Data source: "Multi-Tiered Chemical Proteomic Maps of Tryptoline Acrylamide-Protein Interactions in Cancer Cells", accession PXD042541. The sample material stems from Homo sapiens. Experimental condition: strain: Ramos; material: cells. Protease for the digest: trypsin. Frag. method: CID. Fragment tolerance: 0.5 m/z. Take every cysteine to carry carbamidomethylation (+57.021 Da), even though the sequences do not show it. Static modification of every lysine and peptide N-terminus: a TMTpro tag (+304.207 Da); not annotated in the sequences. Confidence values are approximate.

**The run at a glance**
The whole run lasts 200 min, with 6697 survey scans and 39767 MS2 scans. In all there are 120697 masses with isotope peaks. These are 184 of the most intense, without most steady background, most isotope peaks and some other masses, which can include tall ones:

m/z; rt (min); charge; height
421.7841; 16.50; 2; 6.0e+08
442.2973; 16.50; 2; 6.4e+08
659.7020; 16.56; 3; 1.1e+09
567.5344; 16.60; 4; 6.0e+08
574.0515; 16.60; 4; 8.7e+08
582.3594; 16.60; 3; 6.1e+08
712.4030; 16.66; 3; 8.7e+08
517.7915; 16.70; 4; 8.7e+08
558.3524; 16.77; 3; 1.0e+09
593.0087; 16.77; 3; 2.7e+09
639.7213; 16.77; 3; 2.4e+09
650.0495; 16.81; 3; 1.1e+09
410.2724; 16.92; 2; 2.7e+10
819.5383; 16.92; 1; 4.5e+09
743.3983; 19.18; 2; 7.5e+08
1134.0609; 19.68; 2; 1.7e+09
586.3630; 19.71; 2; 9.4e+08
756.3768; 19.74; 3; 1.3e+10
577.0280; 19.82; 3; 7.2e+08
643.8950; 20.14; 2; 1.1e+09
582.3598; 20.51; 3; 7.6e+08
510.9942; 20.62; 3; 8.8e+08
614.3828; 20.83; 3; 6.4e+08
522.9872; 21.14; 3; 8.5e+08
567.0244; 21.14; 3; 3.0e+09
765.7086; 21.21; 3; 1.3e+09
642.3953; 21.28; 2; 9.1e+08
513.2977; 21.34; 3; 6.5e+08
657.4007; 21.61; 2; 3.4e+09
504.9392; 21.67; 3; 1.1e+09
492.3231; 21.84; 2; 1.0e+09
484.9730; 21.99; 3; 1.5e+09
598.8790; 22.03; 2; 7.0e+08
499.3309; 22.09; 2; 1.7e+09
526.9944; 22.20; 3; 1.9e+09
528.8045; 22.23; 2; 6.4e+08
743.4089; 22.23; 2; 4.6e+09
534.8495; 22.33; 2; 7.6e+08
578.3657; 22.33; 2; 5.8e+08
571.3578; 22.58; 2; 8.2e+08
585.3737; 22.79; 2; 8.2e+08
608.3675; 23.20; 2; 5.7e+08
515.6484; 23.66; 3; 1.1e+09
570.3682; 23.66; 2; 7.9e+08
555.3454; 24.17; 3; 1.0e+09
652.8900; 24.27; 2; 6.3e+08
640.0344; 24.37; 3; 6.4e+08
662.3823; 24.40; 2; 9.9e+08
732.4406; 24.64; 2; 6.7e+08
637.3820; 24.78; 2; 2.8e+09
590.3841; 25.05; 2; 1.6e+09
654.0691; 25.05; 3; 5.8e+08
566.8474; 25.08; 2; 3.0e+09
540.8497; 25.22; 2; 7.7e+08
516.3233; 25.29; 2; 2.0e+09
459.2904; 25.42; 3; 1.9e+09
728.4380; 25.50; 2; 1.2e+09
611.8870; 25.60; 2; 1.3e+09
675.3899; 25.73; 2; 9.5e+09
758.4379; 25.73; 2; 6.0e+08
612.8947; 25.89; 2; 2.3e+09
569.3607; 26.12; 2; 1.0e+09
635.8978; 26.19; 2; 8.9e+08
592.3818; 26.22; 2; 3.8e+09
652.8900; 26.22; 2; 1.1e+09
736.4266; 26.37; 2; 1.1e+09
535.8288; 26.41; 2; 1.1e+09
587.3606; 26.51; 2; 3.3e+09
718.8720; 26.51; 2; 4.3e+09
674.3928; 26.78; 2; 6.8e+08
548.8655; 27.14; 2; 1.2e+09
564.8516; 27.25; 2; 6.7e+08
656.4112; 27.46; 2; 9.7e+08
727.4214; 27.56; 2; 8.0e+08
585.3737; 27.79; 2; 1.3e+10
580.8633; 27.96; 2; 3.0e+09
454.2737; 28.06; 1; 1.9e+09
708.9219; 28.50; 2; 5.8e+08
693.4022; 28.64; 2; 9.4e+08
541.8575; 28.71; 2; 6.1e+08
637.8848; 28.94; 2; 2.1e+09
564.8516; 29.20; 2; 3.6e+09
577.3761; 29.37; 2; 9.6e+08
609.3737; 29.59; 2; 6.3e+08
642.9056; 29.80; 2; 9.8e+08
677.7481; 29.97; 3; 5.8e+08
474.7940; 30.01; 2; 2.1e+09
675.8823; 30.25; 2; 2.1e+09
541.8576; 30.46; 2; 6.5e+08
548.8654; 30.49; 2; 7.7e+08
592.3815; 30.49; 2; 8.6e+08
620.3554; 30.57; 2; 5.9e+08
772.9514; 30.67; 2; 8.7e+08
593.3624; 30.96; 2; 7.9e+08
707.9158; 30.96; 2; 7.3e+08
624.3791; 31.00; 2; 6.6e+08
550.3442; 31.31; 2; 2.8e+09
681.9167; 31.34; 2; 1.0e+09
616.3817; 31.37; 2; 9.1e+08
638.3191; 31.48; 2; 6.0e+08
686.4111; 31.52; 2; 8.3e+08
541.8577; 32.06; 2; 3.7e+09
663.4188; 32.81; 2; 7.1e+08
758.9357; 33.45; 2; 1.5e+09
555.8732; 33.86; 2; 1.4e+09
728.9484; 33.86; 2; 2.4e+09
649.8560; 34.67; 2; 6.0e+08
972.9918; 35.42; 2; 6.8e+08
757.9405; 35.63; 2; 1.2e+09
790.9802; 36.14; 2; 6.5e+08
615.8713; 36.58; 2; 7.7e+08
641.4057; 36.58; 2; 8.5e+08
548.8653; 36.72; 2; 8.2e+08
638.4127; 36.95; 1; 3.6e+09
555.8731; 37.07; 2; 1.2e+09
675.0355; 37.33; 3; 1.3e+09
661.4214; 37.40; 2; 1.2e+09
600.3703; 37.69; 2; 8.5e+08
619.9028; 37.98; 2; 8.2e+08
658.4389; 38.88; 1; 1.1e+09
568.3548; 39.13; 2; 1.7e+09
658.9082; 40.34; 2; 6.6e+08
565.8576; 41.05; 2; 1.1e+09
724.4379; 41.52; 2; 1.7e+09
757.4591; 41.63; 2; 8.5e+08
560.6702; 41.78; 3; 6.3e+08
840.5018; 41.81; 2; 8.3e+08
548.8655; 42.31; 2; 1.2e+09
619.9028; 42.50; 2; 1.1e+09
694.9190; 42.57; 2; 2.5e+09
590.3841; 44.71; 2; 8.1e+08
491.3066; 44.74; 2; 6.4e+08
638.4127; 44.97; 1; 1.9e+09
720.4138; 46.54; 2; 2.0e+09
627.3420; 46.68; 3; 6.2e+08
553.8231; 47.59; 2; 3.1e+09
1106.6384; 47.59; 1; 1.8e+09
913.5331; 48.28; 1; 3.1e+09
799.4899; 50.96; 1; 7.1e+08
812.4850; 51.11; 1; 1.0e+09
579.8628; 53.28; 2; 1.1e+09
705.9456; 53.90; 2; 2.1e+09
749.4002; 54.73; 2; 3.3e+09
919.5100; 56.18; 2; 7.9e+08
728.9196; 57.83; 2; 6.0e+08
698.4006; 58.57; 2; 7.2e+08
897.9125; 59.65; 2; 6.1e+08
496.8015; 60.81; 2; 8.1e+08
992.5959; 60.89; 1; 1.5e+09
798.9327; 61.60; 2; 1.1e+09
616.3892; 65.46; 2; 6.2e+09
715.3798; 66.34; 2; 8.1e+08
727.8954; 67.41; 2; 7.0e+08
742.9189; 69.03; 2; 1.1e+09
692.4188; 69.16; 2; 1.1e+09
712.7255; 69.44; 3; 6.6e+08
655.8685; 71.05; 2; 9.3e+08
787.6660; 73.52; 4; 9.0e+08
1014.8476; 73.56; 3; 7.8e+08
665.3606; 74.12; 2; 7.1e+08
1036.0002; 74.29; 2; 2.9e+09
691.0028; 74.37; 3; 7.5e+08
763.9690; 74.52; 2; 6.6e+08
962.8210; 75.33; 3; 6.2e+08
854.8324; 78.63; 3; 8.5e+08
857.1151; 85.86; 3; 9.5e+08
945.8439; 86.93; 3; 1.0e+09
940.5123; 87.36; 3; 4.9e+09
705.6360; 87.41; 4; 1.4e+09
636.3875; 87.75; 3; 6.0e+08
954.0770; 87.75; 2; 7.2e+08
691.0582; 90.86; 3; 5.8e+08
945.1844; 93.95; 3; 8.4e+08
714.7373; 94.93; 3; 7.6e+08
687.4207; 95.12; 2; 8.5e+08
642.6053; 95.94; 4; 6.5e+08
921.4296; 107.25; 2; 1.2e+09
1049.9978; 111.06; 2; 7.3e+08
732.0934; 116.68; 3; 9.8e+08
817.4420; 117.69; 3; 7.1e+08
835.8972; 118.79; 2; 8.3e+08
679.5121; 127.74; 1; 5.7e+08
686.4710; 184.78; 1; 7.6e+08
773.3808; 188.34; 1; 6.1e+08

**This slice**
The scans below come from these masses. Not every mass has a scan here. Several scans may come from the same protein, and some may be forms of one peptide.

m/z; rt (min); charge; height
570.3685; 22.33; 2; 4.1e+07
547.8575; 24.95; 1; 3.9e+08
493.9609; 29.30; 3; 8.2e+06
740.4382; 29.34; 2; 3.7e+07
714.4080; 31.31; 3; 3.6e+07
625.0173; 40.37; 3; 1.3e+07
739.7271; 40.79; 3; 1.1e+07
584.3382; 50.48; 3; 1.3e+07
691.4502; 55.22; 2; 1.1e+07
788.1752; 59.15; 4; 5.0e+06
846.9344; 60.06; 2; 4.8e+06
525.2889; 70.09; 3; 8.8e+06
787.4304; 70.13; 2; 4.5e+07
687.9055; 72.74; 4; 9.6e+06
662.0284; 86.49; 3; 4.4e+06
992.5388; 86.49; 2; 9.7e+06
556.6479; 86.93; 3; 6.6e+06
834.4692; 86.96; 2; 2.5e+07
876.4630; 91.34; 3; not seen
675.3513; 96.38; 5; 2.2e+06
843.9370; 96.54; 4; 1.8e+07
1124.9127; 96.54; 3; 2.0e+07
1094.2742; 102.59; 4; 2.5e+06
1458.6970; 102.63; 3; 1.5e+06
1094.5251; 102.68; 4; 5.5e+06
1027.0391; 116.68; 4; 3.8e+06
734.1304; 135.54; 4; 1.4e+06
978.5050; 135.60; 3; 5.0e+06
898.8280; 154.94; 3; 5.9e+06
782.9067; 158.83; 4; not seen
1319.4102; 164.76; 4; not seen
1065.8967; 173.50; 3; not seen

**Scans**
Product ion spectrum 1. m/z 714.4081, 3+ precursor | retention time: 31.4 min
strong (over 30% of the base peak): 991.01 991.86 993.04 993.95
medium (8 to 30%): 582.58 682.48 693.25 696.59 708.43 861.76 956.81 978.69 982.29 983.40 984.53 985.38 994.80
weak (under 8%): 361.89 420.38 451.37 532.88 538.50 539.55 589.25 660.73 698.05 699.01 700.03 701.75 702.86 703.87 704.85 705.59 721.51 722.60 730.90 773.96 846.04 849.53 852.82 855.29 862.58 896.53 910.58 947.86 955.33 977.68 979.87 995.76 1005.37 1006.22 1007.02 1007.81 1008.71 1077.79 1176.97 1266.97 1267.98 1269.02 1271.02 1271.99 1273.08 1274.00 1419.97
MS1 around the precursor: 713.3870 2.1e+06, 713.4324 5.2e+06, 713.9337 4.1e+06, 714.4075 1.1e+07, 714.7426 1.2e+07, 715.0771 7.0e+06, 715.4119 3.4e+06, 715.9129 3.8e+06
Identified fragments: 451.37 (y_1 +K), 538.50 (y_2 +S), 722.60 (y_4 +PS), 532.88 (y_7^2 +VSR), 582.58 (y_8^2 +V), 861.76 (y_13^2), 420.38 (b_1 +D), 721.51 (b_4 +TSI), 849.53 (b_5 +Q), 978.69 (b_6 +E), 1077.79 (b_7 +V), 1419.97 (b_10 +VSR), 846.04 (b_13^2 +PSS), 705.59 (y_4-17), 979.87 (b_6 M+1)
Putative peptide: DTSIQEVVSRPSSK
Chance of being right: 0.99
Protein: MAP7 domain-containing protein 3 (MAP7D3, Q8IWC1)

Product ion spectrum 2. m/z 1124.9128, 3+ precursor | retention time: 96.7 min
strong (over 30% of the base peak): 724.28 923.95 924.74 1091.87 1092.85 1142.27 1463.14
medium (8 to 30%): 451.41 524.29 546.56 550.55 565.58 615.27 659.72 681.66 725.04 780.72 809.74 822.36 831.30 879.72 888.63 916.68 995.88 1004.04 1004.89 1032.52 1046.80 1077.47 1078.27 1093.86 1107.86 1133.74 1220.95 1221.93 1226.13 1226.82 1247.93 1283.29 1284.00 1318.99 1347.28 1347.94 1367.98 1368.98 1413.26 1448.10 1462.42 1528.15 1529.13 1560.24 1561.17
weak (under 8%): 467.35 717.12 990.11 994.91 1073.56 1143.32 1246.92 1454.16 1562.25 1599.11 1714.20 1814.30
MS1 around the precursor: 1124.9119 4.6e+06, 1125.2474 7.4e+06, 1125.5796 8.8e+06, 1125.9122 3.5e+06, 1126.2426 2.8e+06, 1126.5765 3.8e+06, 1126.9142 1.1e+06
Identified fragments: 451.41 (y_1 +K), 550.55 (y_2 +V), 681.66 (y_3 +M), 809.74 (y_4 +Q), 1091.87 (y_7 +PAN), 546.56 (y_7^2), 1367.98 (y_9 +FE), 1528.15 (y_10 +C), 1599.11 (y_11 +A), 1814.30 (y_13 +TN), 467.35 (b_5^2), 1046.80 (b_6 +L), 1246.92 (b_8 +TV), 659.72 (b_9^2 +A), 724.28 (b_10^2 +E), 1560.24 (b_11 +I), 780.72 (b_11^2), 831.30 (b_12^2 +T), 1077.47 (b_16^2), 916.68 (b_5-17), 822.36 (b_12-18^2), 923.95 (b_14^2 or y_5), 1220.95 (y_8 or y_19^2), 1092.85 (y_7 M+1), 1368.98 (y_9 M+1)
Putative peptide: AYHEQLTVAEITNACFEPANQMVK
Chance of being right: 0.99
Protein: Tubulin alpha-1C chain (TUBA1C, Q9BQE3)

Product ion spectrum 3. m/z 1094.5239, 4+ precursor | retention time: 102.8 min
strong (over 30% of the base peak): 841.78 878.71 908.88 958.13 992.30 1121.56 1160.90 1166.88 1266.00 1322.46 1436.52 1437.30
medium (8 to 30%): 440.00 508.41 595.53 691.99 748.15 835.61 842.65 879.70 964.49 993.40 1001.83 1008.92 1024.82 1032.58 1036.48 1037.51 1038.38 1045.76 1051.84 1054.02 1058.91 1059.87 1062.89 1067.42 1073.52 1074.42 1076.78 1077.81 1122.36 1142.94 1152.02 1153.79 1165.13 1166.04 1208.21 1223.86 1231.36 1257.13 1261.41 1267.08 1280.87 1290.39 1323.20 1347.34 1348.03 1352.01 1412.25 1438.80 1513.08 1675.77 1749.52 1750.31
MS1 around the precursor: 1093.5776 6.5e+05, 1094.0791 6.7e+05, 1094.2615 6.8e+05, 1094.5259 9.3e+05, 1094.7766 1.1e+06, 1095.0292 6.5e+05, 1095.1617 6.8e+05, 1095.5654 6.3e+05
Identified fragments: 508.41 (y_2 +GK), 595.53 (y_3 +S), 878.71 (y_5 +PW), 440.00 (y_5^2), 1165.13 (y_15^2), 1266.00 (y_17^2 +DS), 1348.03 (y_18^2 +Y), 1412.25 (y_19^2 +E), 1513.08 (y_21^2 +SN), 1051.84 (y_23^3 +GA), 835.61 (b_4), 1037.51 (b_6 +DS), 1223.86 (b_8 +DA), 1280.87 (b_9 +G), 1438.80 (b_11 +AS), 841.78 (b_13^2 +NE), 1675.77 (b_25^2), 1749.52 (b_26^2 +F), 1142.94 (y_26^3 or b_19-18^2), 879.70 (y_5 M+1), 1038.38 (b_6 M+1)
Putative peptide: QCLEDSDAGASNEYDSSPAAWN[Deamidated]KEDFPWSGK
Chance of being right: 0.85
Protein: ATP-dependent DNA helicase Q1 (RECQL, P46063)

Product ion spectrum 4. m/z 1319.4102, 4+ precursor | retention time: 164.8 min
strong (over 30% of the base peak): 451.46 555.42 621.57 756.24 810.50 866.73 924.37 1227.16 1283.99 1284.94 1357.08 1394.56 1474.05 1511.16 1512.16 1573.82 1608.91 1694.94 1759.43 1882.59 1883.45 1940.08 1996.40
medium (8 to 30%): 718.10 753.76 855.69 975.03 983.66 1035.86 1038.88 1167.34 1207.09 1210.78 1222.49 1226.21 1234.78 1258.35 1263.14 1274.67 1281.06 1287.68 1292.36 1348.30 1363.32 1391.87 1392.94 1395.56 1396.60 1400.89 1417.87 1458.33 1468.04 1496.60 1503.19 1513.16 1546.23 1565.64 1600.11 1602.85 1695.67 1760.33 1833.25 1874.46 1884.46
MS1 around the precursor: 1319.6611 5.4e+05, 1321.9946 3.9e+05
Identified fragments: no assignments
Putative peptide: unidentified

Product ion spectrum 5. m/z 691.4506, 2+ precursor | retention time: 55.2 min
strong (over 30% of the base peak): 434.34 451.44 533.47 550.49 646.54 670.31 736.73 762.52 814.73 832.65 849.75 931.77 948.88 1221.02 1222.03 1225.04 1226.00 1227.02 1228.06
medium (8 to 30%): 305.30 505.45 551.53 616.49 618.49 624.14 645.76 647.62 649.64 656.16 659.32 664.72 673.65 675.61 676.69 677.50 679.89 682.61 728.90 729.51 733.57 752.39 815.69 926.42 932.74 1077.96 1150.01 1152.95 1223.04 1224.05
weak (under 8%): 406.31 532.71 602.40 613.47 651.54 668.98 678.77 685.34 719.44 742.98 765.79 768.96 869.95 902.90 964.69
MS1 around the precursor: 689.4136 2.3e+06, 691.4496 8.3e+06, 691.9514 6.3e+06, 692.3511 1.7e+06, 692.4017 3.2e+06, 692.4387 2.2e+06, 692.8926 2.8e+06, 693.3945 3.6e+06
Identified fragments: 451.44 (y_1 +K), 550.49 (y_2 +V), 649.64 (y_3 +V), 736.73 (y_4 +S), 849.75 (y_5 +I), 948.88 (y_6 +V), 434.34 (b_1 +E), 533.47 (b_2 +V), 646.54 (b_3 +I), 733.57 (b_4 +S), 832.65 (b_5 +V), 931.77 (b_6 +V), 406.31 (a_1), 505.45 (a_2), 618.49 (a_3), 682.61 (precursor-18^2), 551.53 (y_2 M+1), 647.62 (b_3 M+1), 932.74 (b_6 M+1)
Putative peptide: EVISVVK
Chance of being right: 0.99
Protein: Transcription factor IIIB 90 kDa subunit (BRF1, Q92994)

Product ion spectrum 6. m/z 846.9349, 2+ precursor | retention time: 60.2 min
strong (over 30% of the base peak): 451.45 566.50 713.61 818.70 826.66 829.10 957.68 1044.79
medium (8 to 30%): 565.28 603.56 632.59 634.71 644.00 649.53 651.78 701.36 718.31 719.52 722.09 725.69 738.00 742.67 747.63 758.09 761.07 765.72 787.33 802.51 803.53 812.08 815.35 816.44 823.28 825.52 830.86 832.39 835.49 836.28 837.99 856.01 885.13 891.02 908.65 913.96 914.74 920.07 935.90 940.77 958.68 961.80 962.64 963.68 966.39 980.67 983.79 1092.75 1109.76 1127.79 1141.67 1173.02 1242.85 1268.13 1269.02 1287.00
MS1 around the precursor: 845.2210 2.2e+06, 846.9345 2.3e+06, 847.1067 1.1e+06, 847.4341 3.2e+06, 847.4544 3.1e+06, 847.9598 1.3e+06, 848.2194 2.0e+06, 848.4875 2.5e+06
Identified fragments: no assignments
Putative peptide: no reliable match

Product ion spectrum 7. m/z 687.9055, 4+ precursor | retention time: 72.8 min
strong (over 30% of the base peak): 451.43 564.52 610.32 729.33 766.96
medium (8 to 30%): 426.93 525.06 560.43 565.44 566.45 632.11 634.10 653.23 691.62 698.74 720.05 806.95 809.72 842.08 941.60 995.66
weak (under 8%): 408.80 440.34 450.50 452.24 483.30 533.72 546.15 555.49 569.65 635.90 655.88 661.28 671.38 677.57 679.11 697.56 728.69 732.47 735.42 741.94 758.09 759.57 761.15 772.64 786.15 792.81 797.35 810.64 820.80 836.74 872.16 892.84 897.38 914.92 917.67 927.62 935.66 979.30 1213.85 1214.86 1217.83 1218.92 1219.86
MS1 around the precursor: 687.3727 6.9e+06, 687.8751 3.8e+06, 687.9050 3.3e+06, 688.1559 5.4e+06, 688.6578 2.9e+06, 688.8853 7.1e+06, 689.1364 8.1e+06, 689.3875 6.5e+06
Identified fragments: 451.43 (y_1 +K), 564.52 (y_2 +L), 806.95 (y_8^2), 842.08 (y_9^2 +A), 892.84 (y_10^2 +T), 555.49 (b_2 +HL), 426.93 (b_5^2 +PAE), 569.65 (b_8^2 +LTA), 634.10 (b_9^2 +E), 698.74 (b_10^2 +E), 610.32 (b_11^3 +K), 979.30 (b_12^2 +E), 653.23 (b_12^3), 691.62 (b_13^3 +D), 729.33 (b_14^3 +L), 766.96 (b_15^3 +L), 525.06 (b_7-18^2), 560.43 (b_8-18^2), 452.24 (y_1 M+1), 565.44 (y_2 M+1)
Putative peptide: HLPAELTAEEKEDLLK
Chance of being right: 0.99
Protein: RNA-binding region-containing protein 3 (RNPC3, Q96LT9)

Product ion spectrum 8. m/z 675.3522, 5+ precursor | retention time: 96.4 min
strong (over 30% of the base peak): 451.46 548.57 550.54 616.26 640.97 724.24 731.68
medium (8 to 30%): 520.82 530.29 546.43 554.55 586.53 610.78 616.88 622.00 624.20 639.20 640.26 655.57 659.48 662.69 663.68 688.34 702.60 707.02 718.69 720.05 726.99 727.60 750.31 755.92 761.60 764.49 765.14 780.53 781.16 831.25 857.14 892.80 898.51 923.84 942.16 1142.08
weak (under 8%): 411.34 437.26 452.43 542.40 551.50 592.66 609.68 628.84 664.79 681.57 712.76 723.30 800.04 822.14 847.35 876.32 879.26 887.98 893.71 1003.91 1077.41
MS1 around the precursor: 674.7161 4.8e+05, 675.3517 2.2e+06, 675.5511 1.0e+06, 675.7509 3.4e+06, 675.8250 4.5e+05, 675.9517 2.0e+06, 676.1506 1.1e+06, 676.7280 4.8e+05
Same neutral mass as scan 2, in a different charge state and at about the same time. Recurring here: that scan's b_10^2, b_11^2, b_12^2, b_16^2, y_1, y_2, y_3 and y_7^2.
Identified fragments: 451.46 (y_1 +K), 550.54 (y_2 +V), 681.57 (y_3 +M), 546.43 (y_7^2), 764.49 (y_10^2 +CFE), 800.04 (y_11^2 +A), 857.14 (y_12^2 +N), 624.20 (b_8^2), 724.24 (b_10^2 +AE), 780.53 (b_11^2 +I), 831.25 (b_12^2 +T), 887.98 (b_13^2 +N), 1003.91 (b_15^2 +AC), 1077.41 (b_16^2 +F), 822.14 (b_12-18^2), 879.26 (b_13-18^2), 923.84 (b_14^2 or y_5), 452.43 (y_1 M+1), 551.50 (y_2 M+1)
Putative peptide: AYHEQLTVAEITNACFEPANQMVK
Chance of being right: 0.99
Protein: Tubulin alpha-1C chain (TUBA1C, Q9BQE3)

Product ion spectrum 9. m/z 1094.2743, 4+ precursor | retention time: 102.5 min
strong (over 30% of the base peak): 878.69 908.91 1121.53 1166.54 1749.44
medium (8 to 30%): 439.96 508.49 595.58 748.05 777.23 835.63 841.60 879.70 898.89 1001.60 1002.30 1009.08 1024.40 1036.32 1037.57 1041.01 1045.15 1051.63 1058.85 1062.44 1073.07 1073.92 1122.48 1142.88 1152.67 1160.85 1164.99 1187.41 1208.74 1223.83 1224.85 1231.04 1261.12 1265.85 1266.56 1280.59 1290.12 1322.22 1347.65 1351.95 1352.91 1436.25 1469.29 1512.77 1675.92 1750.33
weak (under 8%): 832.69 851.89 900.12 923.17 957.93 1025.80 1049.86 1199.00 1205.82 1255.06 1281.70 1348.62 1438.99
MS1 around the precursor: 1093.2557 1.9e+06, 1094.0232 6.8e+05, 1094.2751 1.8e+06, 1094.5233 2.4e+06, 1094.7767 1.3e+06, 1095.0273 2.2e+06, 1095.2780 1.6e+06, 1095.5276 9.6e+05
Relative to scan 3, this peptide measures about 1.00 Da lighter. Shared peaks include that scan's y_2, y_3, y_5, y_5^2, y_15^2, y_17^2, y_18^2 and y_23^3.
Identified fragments: 508.49 (y_2 +GK), 595.58 (y_3 +S), 878.69 (y_5 +PW), 439.96 (y_5^2), 1025.80 (y_6 +F), 851.89 (y_9^2 +KED), 908.91 (y_10^2 +N), 1073.07 (y_13^2 +AAW), 1121.53 (y_14^2 +P), 1164.99 (y_15^2 +S), 1265.85 (y_17^2 +DS), 1347.65 (y_18^2 +Y), 898.89 (y_18^3), 1051.63 (y_23^3), 835.63 (b_4), 1152.67 (b_7 +DSD), 1351.95 (b_10 +AGA), 1438.99 (b_11 +S), 923.17 (b_14^2 +NEY), 1024.40 (b_16^2 +DS), 1187.41 (b_20^2), 1205.82 (b_8-18), 1058.85 (b_17-18^2), 777.23 (y_15^3 or b_12^2), 1223.83 (b_8 or y_28^3), 879.70 (y_5 M+1), 1352.91 (b_10 M+1)
Putative peptide: QCLEDSDAGASNEYDSSPAAWNKEDFPWSGK
Chance of being right: 0.99
Protein: ATP-dependent DNA helicase Q1 (RECQL, P46063)

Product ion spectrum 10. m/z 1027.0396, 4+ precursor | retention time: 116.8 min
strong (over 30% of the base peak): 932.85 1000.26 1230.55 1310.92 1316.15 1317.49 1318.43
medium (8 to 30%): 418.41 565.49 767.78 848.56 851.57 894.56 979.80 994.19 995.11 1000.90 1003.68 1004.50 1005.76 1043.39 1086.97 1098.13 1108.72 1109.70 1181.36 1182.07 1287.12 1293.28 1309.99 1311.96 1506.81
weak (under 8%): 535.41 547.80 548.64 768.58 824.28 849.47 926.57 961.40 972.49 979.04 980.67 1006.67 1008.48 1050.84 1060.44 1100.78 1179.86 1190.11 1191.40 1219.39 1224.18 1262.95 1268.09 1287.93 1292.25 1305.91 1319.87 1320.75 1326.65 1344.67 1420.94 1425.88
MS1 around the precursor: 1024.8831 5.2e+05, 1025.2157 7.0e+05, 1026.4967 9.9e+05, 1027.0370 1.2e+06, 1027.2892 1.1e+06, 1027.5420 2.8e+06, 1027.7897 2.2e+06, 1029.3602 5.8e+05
Identified fragments: 535.41 (y_4), 848.56 (y_7 +PSE), 979.80 (y_8 +M), 1108.72 (y_9 +E), 1310.92 (y_11 +SD), 1425.88 (y_12 +D), 994.19 (y_14^2 +KE), 1050.84 (y_15^2 +I), 1179.86 (y_17^2 +EE), 1230.55 (y_18^2 +T), 972.49 (y_22^3), 1181.36 (y_25^3 +PKP), 418.41 (b_1 +I), 565.49 (b_2 +F), 1305.91 (b_6), 767.78 (b_8^2 +LD), 824.28 (b_9^2 +I), 1003.68 (b_12^2 +TEE), 1060.44 (b_13^2 +I), 851.57 (b_14^3 +K), 894.56 (b_15^3 +E), 932.85 (b_16^3 +D), 1000.26 (b_18^3 +SD), 1043.39 (b_19^3 +E), 1086.97 (b_20^3 +M), 849.47 (y_7 M+1), 980.67 (y_8 M+1), 1109.70 (y_9 M+1), 1311.96 (y_11 M+1)
Putative peptide: IFPKPNLDITEEIKEDSDEMPSECISR
Chance of being right: 0.99
Protein: RNA-binding region-containing protein 3 (RNPC3, Q96LT9)

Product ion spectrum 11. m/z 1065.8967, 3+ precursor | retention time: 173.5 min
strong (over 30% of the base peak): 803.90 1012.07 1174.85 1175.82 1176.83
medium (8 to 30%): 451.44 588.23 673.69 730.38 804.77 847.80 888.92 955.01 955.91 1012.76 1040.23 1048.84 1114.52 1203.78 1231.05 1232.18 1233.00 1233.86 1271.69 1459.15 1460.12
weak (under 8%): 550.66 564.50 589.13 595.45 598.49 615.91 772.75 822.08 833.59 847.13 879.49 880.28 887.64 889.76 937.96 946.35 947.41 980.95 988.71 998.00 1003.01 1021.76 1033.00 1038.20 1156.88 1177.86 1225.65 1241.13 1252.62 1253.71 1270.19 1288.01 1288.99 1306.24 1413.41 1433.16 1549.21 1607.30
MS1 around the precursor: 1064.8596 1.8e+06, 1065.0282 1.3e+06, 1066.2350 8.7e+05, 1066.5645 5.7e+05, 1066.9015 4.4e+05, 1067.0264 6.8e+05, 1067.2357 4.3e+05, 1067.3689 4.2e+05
Identified fragments: 595.45 (y_5), 879.49 (y_8 +NAV), 1174.85 (y_11 +PPT), 588.23 (y_11^2), 1288.01 (y_12 +I), 1040.23 (y_19^2), 772.75 (b_5), 887.64 (b_6 +D), 988.71 (b_7 +T), 1231.05 (b_9 +EI), 1459.15 (b_11 +DL), 730.38 (b_11^2), 803.90 (b_12^2 +F), 847.13 (b_13^2 +S), 955.01 (b_15^2 +TD), 1156.88 (y_11-18), 1203.78 (y_22-18^2), 888.92 (b_14-18^2), 946.35 (b_15-18^2), 673.69 (a_4 or b_10^2), 1288.99 (y_12 M+1), 1460.12 (b_11 M+1)
Putative peptide: AVLLADTEIDLFSTDIPPTNAVDFTGR
Chance of being right: 0.90
Protein: Protein FAM72A (FAM72A, Q5TYM5) (or a close relative)

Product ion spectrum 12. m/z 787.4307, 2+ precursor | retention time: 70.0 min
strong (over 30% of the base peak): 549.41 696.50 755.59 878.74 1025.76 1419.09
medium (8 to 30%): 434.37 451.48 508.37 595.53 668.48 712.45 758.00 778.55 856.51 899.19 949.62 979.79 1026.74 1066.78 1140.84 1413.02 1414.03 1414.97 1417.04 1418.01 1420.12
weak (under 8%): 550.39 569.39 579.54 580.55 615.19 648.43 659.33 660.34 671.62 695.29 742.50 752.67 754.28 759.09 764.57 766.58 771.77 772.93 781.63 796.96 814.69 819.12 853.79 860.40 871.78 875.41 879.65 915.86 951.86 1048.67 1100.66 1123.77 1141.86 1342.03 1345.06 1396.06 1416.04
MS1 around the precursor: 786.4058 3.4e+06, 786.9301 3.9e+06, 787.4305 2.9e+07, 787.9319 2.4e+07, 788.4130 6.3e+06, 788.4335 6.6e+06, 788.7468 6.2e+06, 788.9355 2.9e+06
Against scan 9, the neutral mass is about 2800.22 Da lighter. Shared peaks include that scan's y_2, y_3, y_5 and y_6.
Identified fragments: 451.48 (y_1 +K), 508.37 (y_2 +G), 595.53 (y_3 +S), 781.63 (y_4 +W), 878.74 (y_5 +P), 1025.76 (y_6 +F), 1140.84 (y_7 +D), 434.37 (b_1 +E), 549.41 (b_2 +D), 696.50 (b_3 +F), 979.79 (b_5 +PW), 1066.78 (b_6 +S), 764.57 (y_4-17), 1048.67 (b_6-18), 668.48 (a_3), 778.55 (precursor-18^2), 550.39 (b_2 M+1), 879.65 (y_5 M+1), 1026.74 (y_6 M+1), 1141.86 (y_7 M+1)
Putative peptide: EDFPWSGK
Chance of being right: 0.99
Protein: ATP-dependent DNA helicase Q1 (RECQL, P46063)

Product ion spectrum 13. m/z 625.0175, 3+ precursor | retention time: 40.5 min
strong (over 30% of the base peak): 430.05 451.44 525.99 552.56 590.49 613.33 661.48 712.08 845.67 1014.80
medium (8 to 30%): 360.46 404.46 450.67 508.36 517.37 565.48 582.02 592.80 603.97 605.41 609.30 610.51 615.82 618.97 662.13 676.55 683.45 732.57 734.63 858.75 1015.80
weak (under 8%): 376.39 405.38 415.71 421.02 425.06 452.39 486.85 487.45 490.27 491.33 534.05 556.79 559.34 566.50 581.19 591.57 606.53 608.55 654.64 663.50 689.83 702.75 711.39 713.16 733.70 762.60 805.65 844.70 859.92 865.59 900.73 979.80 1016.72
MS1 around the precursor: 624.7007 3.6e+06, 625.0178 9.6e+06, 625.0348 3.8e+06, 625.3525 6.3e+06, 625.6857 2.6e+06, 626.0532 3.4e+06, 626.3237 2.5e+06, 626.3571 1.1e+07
Identified fragments: 451.44 (y_1 +K), 552.56 (y_2 +T), 734.63 (b_5), 865.59 (b_6 +M), 979.80 (b_7 +N), 525.99 (b_8^2 +A), 590.49 (b_9^2 +E), 661.48 (b_11^2 +AA), 712.08 (b_12^2 +T), 676.55 (y_4-18), 805.65 (y_5-18), 732.57 (y_12-18^2), 452.39 (y_1 M+1)
Putative peptide: STAGIMNAEAATK
Chance of being right: 0.80
Protein: MAP7 domain-containing protein 3 (MAP7D3, Q8IWC1), if the peptide is right

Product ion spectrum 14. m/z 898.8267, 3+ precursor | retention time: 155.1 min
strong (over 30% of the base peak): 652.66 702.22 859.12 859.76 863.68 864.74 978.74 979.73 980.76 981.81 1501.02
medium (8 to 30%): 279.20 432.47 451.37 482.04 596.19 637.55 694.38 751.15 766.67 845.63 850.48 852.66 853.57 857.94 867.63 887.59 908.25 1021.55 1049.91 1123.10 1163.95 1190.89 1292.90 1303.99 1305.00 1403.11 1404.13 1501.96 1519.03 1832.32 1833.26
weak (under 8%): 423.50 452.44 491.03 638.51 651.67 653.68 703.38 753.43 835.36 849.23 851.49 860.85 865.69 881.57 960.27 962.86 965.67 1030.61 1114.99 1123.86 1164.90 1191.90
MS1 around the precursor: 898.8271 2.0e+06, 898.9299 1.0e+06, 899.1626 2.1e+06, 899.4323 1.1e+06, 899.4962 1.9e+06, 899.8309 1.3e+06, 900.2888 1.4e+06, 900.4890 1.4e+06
Identified fragments: 451.37 (y_1 +K), 637.55 (y_2 +W), 863.68 (y_4 +PE), 432.47 (y_4^2), 978.74 (y_5 +D), 1163.95 (y_7 +NA), 1292.90 (y_8 +E), 857.94 (y_12^2), 651.67 (b_3 +AFQ), 867.63 (b_5 +DT), 980.76 (b_6 +L), 491.03 (b_6^2), 1190.89 (b_8 +PL), 596.19 (b_8^2), 1303.99 (b_9 +L), 652.66 (b_9^2), 1403.11 (b_10 +V), 702.22 (b_10^2), 859.12 (b_13^2 +ENA), 1832.32 (b_14 +D), 845.63 (y_4-18), 849.23 (y_12-18^2), 962.86 (b_6-18), 1049.91 (y_6 or a_7), 452.44 (y_1 M+1), 638.51 (y_2 M+1), 864.74 (y_4 M+1), 979.73 (y_5 M+1), 981.81 (b_6 M+1), 1164.90 (y_7 M+1), 1191.90 (b_8 M+1), 1305.00 (b_9 M+1), 1404.13 (b_10 M+1), 1833.26 (b_14 M+1)
Putative peptide: AFQDTLPLLVENADPEWK
Chance of being right: 0.99
Protein: Centrosomal protein of 152 kDa (CEP152, O94986)

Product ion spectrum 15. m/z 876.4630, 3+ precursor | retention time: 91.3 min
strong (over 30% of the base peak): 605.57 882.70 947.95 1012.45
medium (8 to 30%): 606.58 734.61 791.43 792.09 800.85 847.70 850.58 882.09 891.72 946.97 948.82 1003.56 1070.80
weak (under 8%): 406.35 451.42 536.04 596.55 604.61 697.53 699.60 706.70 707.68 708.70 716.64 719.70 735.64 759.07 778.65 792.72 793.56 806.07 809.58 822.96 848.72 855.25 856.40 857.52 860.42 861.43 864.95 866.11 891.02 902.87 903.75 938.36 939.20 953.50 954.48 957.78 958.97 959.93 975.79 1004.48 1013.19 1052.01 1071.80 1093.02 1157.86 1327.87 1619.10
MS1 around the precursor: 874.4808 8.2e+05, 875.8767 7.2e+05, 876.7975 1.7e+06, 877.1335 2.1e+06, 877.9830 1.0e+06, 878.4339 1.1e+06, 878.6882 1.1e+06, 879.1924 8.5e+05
Identified fragments: 451.42 (y_1 +K), 605.57 (y_3 +PG), 734.61 (y_4 +E), 847.70 (y_5 +L), 596.55 (b_2 +YQ), 697.53 (b_3 +T), 1070.80 (b_6 +PYL), 1157.86 (b_7 +S), 708.70 (b_9^2 +EE), 759.07 (b_10^2 +T), 809.58 (b_11^2 +T), 891.02 (b_12^2 +Y), 947.95 (b_13^2 +L), 1012.45 (b_14^2 +E), 716.64 (y_4-18), 699.60 (b_9-18^2), 800.85 (b_11-18^2), 882.09 (b_12-18^2), 606.58 (y_3 M+1), 735.64 (y_4 M+1), 848.72 (y_5 M+1)
Putative peptide: YQTPYLSEETTYLEPGK
Chance of being right: 0.99
Protein: Centrosomal protein of 152 kDa (CEP152, O94986)

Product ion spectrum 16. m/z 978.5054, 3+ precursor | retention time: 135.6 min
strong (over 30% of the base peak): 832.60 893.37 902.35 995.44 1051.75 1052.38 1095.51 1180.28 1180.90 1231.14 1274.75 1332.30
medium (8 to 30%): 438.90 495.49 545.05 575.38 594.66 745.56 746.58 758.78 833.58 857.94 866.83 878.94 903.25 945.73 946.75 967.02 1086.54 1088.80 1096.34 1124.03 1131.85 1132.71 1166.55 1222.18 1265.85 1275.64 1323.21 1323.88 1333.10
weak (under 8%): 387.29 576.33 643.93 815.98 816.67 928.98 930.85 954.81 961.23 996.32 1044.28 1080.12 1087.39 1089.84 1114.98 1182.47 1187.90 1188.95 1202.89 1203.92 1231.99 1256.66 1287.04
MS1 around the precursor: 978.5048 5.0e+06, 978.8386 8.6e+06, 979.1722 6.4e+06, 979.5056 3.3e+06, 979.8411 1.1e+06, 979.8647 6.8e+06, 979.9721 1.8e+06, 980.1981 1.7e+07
Identified fragments: 387.29 (y_3 +DPR), 575.38 (y_5 +TS), 745.56 (y_7 +GL), 832.60 (y_8 +S), 945.73 (y_9 +L), 1131.85 (y_10 +W), 1202.89 (y_11 +A), 438.90 (b_5^2), 495.49 (b_6^2 +L), 1088.80 (b_7 +V), 545.05 (b_7^2), 1187.90 (b_8 +V), 594.66 (b_8^2), 1287.04 (b_9 +V), 866.83 (b_13^2), 902.35 (b_14^2 +A), 995.44 (b_15^2 +W), 1051.75 (b_16^2 +L), 1095.51 (b_17^2 +S), 1124.03 (b_18^2 +G), 1180.28 (b_19^2 +L), 758.78 (b_11^2 or y_14-18^2), 576.33 (y_5 M+1), 746.58 (y_7 M+1), 833.58 (y_8 M+1), 946.75 (y_9 M+1), 1089.84 (b_7 M+1), 1132.71 (y_10 M+1), 1188.95 (b_8 M+1), 1203.92 (y_11 M+1)
Putative peptide: SHEFALVVVNDDTAWLSGLTSDPR
Chance of being right: 0.99
Protein: BRISC and BRCA1-A complex member 1 (BABAM1, Q9NWV8)

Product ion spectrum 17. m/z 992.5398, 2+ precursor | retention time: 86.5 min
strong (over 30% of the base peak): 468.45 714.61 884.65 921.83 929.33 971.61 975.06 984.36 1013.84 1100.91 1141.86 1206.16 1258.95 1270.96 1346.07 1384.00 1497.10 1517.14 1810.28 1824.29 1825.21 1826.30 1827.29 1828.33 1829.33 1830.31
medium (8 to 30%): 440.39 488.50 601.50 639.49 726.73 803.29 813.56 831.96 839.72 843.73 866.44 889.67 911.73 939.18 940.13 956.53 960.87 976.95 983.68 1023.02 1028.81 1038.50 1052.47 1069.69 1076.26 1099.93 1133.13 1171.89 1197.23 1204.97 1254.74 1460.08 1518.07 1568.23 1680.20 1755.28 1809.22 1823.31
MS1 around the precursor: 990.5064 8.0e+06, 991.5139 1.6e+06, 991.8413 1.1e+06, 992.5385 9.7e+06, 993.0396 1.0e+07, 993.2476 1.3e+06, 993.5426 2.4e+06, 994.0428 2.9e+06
Identified fragments: 488.50 (y_4), 601.50 (y_5 +L), 714.61 (y_6 +I), 843.73 (y_7 +E), 1013.84 (y_9 +GI), 1100.91 (y_10 +S), 1171.89 (y_11 +A), 1258.95 (y_12 +S), 1346.07 (y_13 +S), 1460.08 (y_14 +N), 1517.14 (y_15 +G), 468.45 (b_1 +Y), 639.49 (b_3 +GN), 726.73 (b_4 +S), 813.56 (b_5 +S), 884.65 (b_6 +A), 971.61 (b_7 +S), 1028.81 (b_8 +G), 1141.86 (b_9 +I), 1270.96 (b_10 +E), 1384.00 (b_11 +I), 1497.10 (b_12 +L), 1568.23 (b_13 +A), 1810.28 (b_15 +IE), 440.39 (a_1), 983.68 (precursor-18^2), 1518.07 (y_15 M+1)
Putative peptide: YGNSSASGIEILAIER
Chance of being right: 0.99
Protein: TBC1 domain family member 23 (TBC1D23, Q9NUY8)

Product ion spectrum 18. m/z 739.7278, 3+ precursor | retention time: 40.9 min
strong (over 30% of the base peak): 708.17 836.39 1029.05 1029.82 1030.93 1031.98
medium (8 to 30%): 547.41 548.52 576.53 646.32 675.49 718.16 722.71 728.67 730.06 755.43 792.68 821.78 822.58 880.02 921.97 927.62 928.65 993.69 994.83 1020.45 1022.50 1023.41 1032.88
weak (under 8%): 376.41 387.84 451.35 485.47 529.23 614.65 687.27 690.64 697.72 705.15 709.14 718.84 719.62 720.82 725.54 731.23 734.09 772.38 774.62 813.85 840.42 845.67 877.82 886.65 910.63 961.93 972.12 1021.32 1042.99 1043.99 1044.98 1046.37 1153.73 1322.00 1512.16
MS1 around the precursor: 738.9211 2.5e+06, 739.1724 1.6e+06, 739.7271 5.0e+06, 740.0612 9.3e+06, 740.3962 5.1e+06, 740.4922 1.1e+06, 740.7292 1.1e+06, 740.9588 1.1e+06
Identified fragments: 547.41 (y_5), 927.62 (y_9), 687.27 (y_13^2), 722.71 (y_14^2 +A), 821.78 (y_16^2 +VV), 376.41 (b_1 +A), 576.53 (b_3 +AE), 675.49 (b_4 +V), 774.62 (b_5 +V), 845.67 (b_6 +A), 646.32 (b_10^2), 836.39 (b_14^2), 1022.50 (b_18^2), 755.43 (y_7-18), 734.09 (precursor-18^3), 928.65 (y_9 M+1)
Putative peptide: AAEVVASAMRPGPESPSTR
Chance of being right: 0.99
Protein: Isoform 2 of AP-4 complex accessory subunit Tepsin (TEPSIN, Q96N21-2)

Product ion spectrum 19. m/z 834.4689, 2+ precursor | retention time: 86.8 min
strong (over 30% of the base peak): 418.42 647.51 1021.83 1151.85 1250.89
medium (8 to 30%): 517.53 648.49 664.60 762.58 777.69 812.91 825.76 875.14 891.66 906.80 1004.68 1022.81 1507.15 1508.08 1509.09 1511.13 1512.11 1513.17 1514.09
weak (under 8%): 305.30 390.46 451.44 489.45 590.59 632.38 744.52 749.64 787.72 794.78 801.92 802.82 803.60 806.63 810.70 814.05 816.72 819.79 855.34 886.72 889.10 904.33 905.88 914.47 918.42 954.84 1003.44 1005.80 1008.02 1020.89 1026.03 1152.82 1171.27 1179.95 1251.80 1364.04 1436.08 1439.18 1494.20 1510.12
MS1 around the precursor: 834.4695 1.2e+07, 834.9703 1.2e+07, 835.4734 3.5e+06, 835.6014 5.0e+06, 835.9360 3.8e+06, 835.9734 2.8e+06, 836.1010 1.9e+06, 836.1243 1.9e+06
Identified fragments: 590.59 (y_5), 647.51 (y_6 +G), 762.58 (y_7 +D), 891.66 (y_8 +E), 1004.68 (y_9 +L), 1151.85 (y_10 +F), 1250.89 (y_11 +V), 418.42 (b_1 +L), 517.53 (b_2 +V), 664.60 (b_3 +F), 777.69 (b_4 +L), 906.80 (b_5 +E), 1021.83 (b_6 +D), 1179.95 (b_8 +GT), 744.52 (y_7-18), 390.46 (a_1), 749.64 (a_4), 825.76 (precursor-18^2), 648.49 (y_6 M+1), 1005.80 (y_9 M+1), 1022.81 (b_6 M+1), 1152.82 (y_10 M+1), 1251.80 (y_11 M+1)
Putative peptide: LVFLEDGTSQVR
Chance of being right: 0.99
Protein: MAP7 domain-containing protein 3 (MAP7D3, Q8IWC1)

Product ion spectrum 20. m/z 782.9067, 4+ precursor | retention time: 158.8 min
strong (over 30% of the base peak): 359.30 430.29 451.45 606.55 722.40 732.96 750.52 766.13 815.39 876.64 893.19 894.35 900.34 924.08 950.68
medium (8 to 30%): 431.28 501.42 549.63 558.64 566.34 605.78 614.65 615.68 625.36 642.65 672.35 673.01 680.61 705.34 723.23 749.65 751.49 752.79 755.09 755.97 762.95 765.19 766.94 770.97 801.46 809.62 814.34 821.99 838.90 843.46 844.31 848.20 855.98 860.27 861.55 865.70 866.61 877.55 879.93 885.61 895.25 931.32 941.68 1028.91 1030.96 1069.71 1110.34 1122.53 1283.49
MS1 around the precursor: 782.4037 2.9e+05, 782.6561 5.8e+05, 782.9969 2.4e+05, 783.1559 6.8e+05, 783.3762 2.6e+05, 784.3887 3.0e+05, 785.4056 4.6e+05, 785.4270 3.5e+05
Identified fragments: 359.30 (y_3 +PSR), 430.29 (y_4 +A), 501.42 (y_5 +A), 614.65 (y_6 +L), 885.61 (y_9 +AEA), 1069.71 (y_11 +AI), 865.70 (b_6), 879.93 (b_14^2), 606.55 (b_3-18), 814.34 (y_8 or y_16^2), 431.28 (y_4 M+1), 866.61 (b_6 M+1)
Putative peptide: ATFAGLYSLDVGEEGDQAIAEALAAPSR at M+2
Chance of being right: 0.90
Protein: Glutathione synthetase (GSS, P48637)

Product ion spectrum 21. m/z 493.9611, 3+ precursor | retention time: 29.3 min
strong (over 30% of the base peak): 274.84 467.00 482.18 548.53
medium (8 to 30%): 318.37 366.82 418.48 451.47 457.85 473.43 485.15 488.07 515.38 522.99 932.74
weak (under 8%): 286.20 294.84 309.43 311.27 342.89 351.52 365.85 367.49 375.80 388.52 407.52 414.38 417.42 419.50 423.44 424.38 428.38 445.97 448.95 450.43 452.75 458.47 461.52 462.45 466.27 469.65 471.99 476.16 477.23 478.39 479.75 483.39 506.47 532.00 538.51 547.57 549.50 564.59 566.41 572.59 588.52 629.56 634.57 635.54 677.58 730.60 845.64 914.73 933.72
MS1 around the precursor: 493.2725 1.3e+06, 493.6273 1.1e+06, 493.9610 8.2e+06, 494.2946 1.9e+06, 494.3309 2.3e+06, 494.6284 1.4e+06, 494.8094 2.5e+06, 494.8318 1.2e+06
Identified fragments: 451.47 (y_1 +K), 548.53 (y_2 +P), 274.84 (y_2^2), 635.54 (y_3 +S), 318.37 (y_3^2), 532.00 (y_8^2), 418.48 (b_1 +I), 629.56 (b_4 +PGG), 730.60 (b_5 +T), 365.85 (b_5^2), 845.64 (b_6 +D), 423.44 (b_6^2), 932.74 (b_7 +S), 467.00 (b_7^2), 366.82 (y_4-18^2), 522.99 (y_8-18^2), 414.38 (b_6-18^2), 457.85 (b_7-18^2), 515.38 (b_8^2 or b_2), 488.07 (precursor-18^3), 419.50 (b_1 M+1), 549.50 (y_2 M+1), 933.72 (b_7 M+1)
Putative peptide: IPGGTDSPK
Chance of being right: 0.99
Protein: Isoform 2 of AP-4 complex accessory subunit Tepsin (TEPSIN, Q96N21-2) (or a close relative)

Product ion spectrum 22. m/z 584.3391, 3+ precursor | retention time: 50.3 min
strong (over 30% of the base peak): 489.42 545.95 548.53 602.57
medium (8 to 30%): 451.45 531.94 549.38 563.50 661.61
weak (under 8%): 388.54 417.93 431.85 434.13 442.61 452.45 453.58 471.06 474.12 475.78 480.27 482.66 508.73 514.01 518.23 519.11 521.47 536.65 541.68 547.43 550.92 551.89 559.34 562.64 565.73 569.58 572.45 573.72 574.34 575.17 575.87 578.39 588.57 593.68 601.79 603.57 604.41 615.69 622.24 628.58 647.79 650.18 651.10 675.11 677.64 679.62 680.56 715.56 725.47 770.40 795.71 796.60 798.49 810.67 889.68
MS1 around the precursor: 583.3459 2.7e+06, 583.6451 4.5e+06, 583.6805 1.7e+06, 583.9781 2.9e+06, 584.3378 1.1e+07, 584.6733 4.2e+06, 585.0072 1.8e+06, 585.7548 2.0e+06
Identified fragments: 451.45 (y_1 +K), 548.53 (y_2 +P), 661.61 (y_3 +L), 889.68 (y_5 +DI), 521.47 (b_2 +SE), 578.39 (b_3 +G), 725.47 (b_4 +F), 489.42 (b_6^2 +HD), 545.95 (b_7^2 +I), 602.57 (b_8^2 +L), 452.45 (y_1 M+1), 549.38 (y_2 M+1)
Putative peptide: SEGFHDILPK
Chance of being right: 0.99
Protein: MAP7 domain-containing protein 3 (MAP7D3, Q8IWC1)

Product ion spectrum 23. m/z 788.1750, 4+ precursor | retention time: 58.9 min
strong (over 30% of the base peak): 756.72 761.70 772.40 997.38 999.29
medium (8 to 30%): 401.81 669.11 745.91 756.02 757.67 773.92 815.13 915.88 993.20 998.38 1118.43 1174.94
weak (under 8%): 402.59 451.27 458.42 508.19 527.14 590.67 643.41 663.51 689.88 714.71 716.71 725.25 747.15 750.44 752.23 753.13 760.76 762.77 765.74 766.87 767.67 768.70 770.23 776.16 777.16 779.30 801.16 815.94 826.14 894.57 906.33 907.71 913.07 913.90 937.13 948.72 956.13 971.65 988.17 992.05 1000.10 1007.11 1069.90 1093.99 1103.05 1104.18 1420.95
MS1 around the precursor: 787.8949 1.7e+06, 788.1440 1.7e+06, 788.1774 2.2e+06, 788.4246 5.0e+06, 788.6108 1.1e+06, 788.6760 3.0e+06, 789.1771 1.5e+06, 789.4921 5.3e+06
Identified fragments: 451.27 (y_1 +K), 761.70 (y_10^2), 826.14 (y_11^2 +E), 907.71 (y_12^2 +Y), 971.65 (y_13^2 +Q), 1118.43 (y_16^2 +PPV), 745.91 (y_16^3), 1174.94 (y_17^2 +L), 401.81 (b_4^2), 669.11 (b_9^2), 750.44 (b_10^2 +Y), 815.13 (b_11^2 +E), 913.07 (b_13^2 +PV)
Putative peptide: ERPDLPPVQYEPVLCSRPTCK
Chance of being right: 0.99
Protein: Protein transport protein Sec23B (SEC23B, Q15437)

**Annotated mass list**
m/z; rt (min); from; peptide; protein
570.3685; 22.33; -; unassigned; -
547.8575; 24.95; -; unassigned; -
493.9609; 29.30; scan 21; IPGGTDSPK; TEPSIN (or a close relative)
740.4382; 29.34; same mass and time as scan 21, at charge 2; IPGGTDSPK; TEPSIN (or a close relative)
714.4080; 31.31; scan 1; DTSIQEVVSRPSSK; MAP7D3
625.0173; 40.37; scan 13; STAGIMNAEAATK (uncertain); MAP7D3, if the peptide is right
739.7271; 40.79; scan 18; AAEVVASAMRPGPESPSTR; TEPSIN
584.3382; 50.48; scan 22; SEGFHDILPK; MAP7D3
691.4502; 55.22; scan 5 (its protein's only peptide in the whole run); EVISVVK; BRF1 (rests on one peptide)
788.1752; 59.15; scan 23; ERPDLPPVQYEPVLCSRPTCK; SEC23B
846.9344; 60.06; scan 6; unassigned; -
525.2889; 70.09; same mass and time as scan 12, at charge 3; EDFPWSGK; RECQL
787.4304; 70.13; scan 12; EDFPWSGK; RECQL
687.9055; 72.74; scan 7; HLPAELTAEEKEDLLK; RNPC3
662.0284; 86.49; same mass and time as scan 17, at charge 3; YGNSSASGIEILAIER; TBC1D23
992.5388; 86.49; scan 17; YGNSSASGIEILAIER; TBC1D23
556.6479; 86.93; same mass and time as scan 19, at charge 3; LVFLEDGTSQVR; MAP7D3
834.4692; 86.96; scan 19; LVFLEDGTSQVR; MAP7D3
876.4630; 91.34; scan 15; YQTPYLSEETTYLEPGK; CEP152
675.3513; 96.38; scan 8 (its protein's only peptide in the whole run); AYHEQLTVAEITNACFEPANQMVK; TUBA1C (rests on one peptide)
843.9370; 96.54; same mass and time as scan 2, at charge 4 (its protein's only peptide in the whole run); AYHEQLTVAEITNACFEPANQMVK; TUBA1C (rests on one peptide)
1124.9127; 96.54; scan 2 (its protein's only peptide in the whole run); AYHEQLTVAEITNACFEPANQMVK; TUBA1C (rests on one peptide)
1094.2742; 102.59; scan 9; QCLEDSDAGASNEYDSSPAAWNKEDFPWSGK; RECQL
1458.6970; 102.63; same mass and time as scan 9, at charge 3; QCLEDSDAGASNEYDSSPAAWNKEDFPWSGK; RECQL
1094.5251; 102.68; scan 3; QCLEDSDAGASNEYDSSPAAWN[Deamidated]KEDFPWSGK; RECQL
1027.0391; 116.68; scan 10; IFPKPNLDITEEIKEDSDEMPSECISR; RNPC3
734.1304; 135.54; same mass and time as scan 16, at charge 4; SHEFALVVVNDDTAWLSGLTSDPR; BABAM1
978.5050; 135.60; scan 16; SHEFALVVVNDDTAWLSGLTSDPR; BABAM1
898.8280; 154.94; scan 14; AFQDTLPLLVENADPEWK; CEP152
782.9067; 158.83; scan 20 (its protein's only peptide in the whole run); ATFAGLYSLDVGEEGDQAIAEALAAPSR at M+2; GSS (rests on one peptide)
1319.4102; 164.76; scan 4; unassigned; -
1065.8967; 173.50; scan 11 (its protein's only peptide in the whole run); AVLLADTEIDLFSTDIPPTNAVDFTGR; FAM72A (or a close relative) (rests on one peptide)

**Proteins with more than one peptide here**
- Scans 1, 19 and 22: 3 peptides of MAP7 domain-containing protein 3 (MAP7D3, Q8IWC1). These scans cover residues 788-799, 820-833 and 860-869 of its 876 residues. Scan 13 may belong here too.
- Scans 3, 9 and 12: 2 peptides of ATP-dependent DNA helicase Q1 (RECQL, P46063). These scans cover residues 48-78 of its 649 residues.
- Scans 7 and 10: 2 peptides of RNA-binding region-containing protein 3 (RNPC3, Q96LT9). These scans cover residues 33-48 and 365-391 of its 517 residues.
- Scans 14 and 15: 2 peptides of Centrosomal protein of 152 kDa (CEP152, O94986). These scans cover residues 1097-1114 and 1635-1651 of its 1710 residues.
- Scans 18 and 21: 2 peptides of Isoform 2 of AP-4 complex accessory subunit Tepsin (TEPSIN, Q96N21-2). These scans cover residues 37-55 and 365-373 of its 441 residues. 1 of the peptides could also come from a close relative.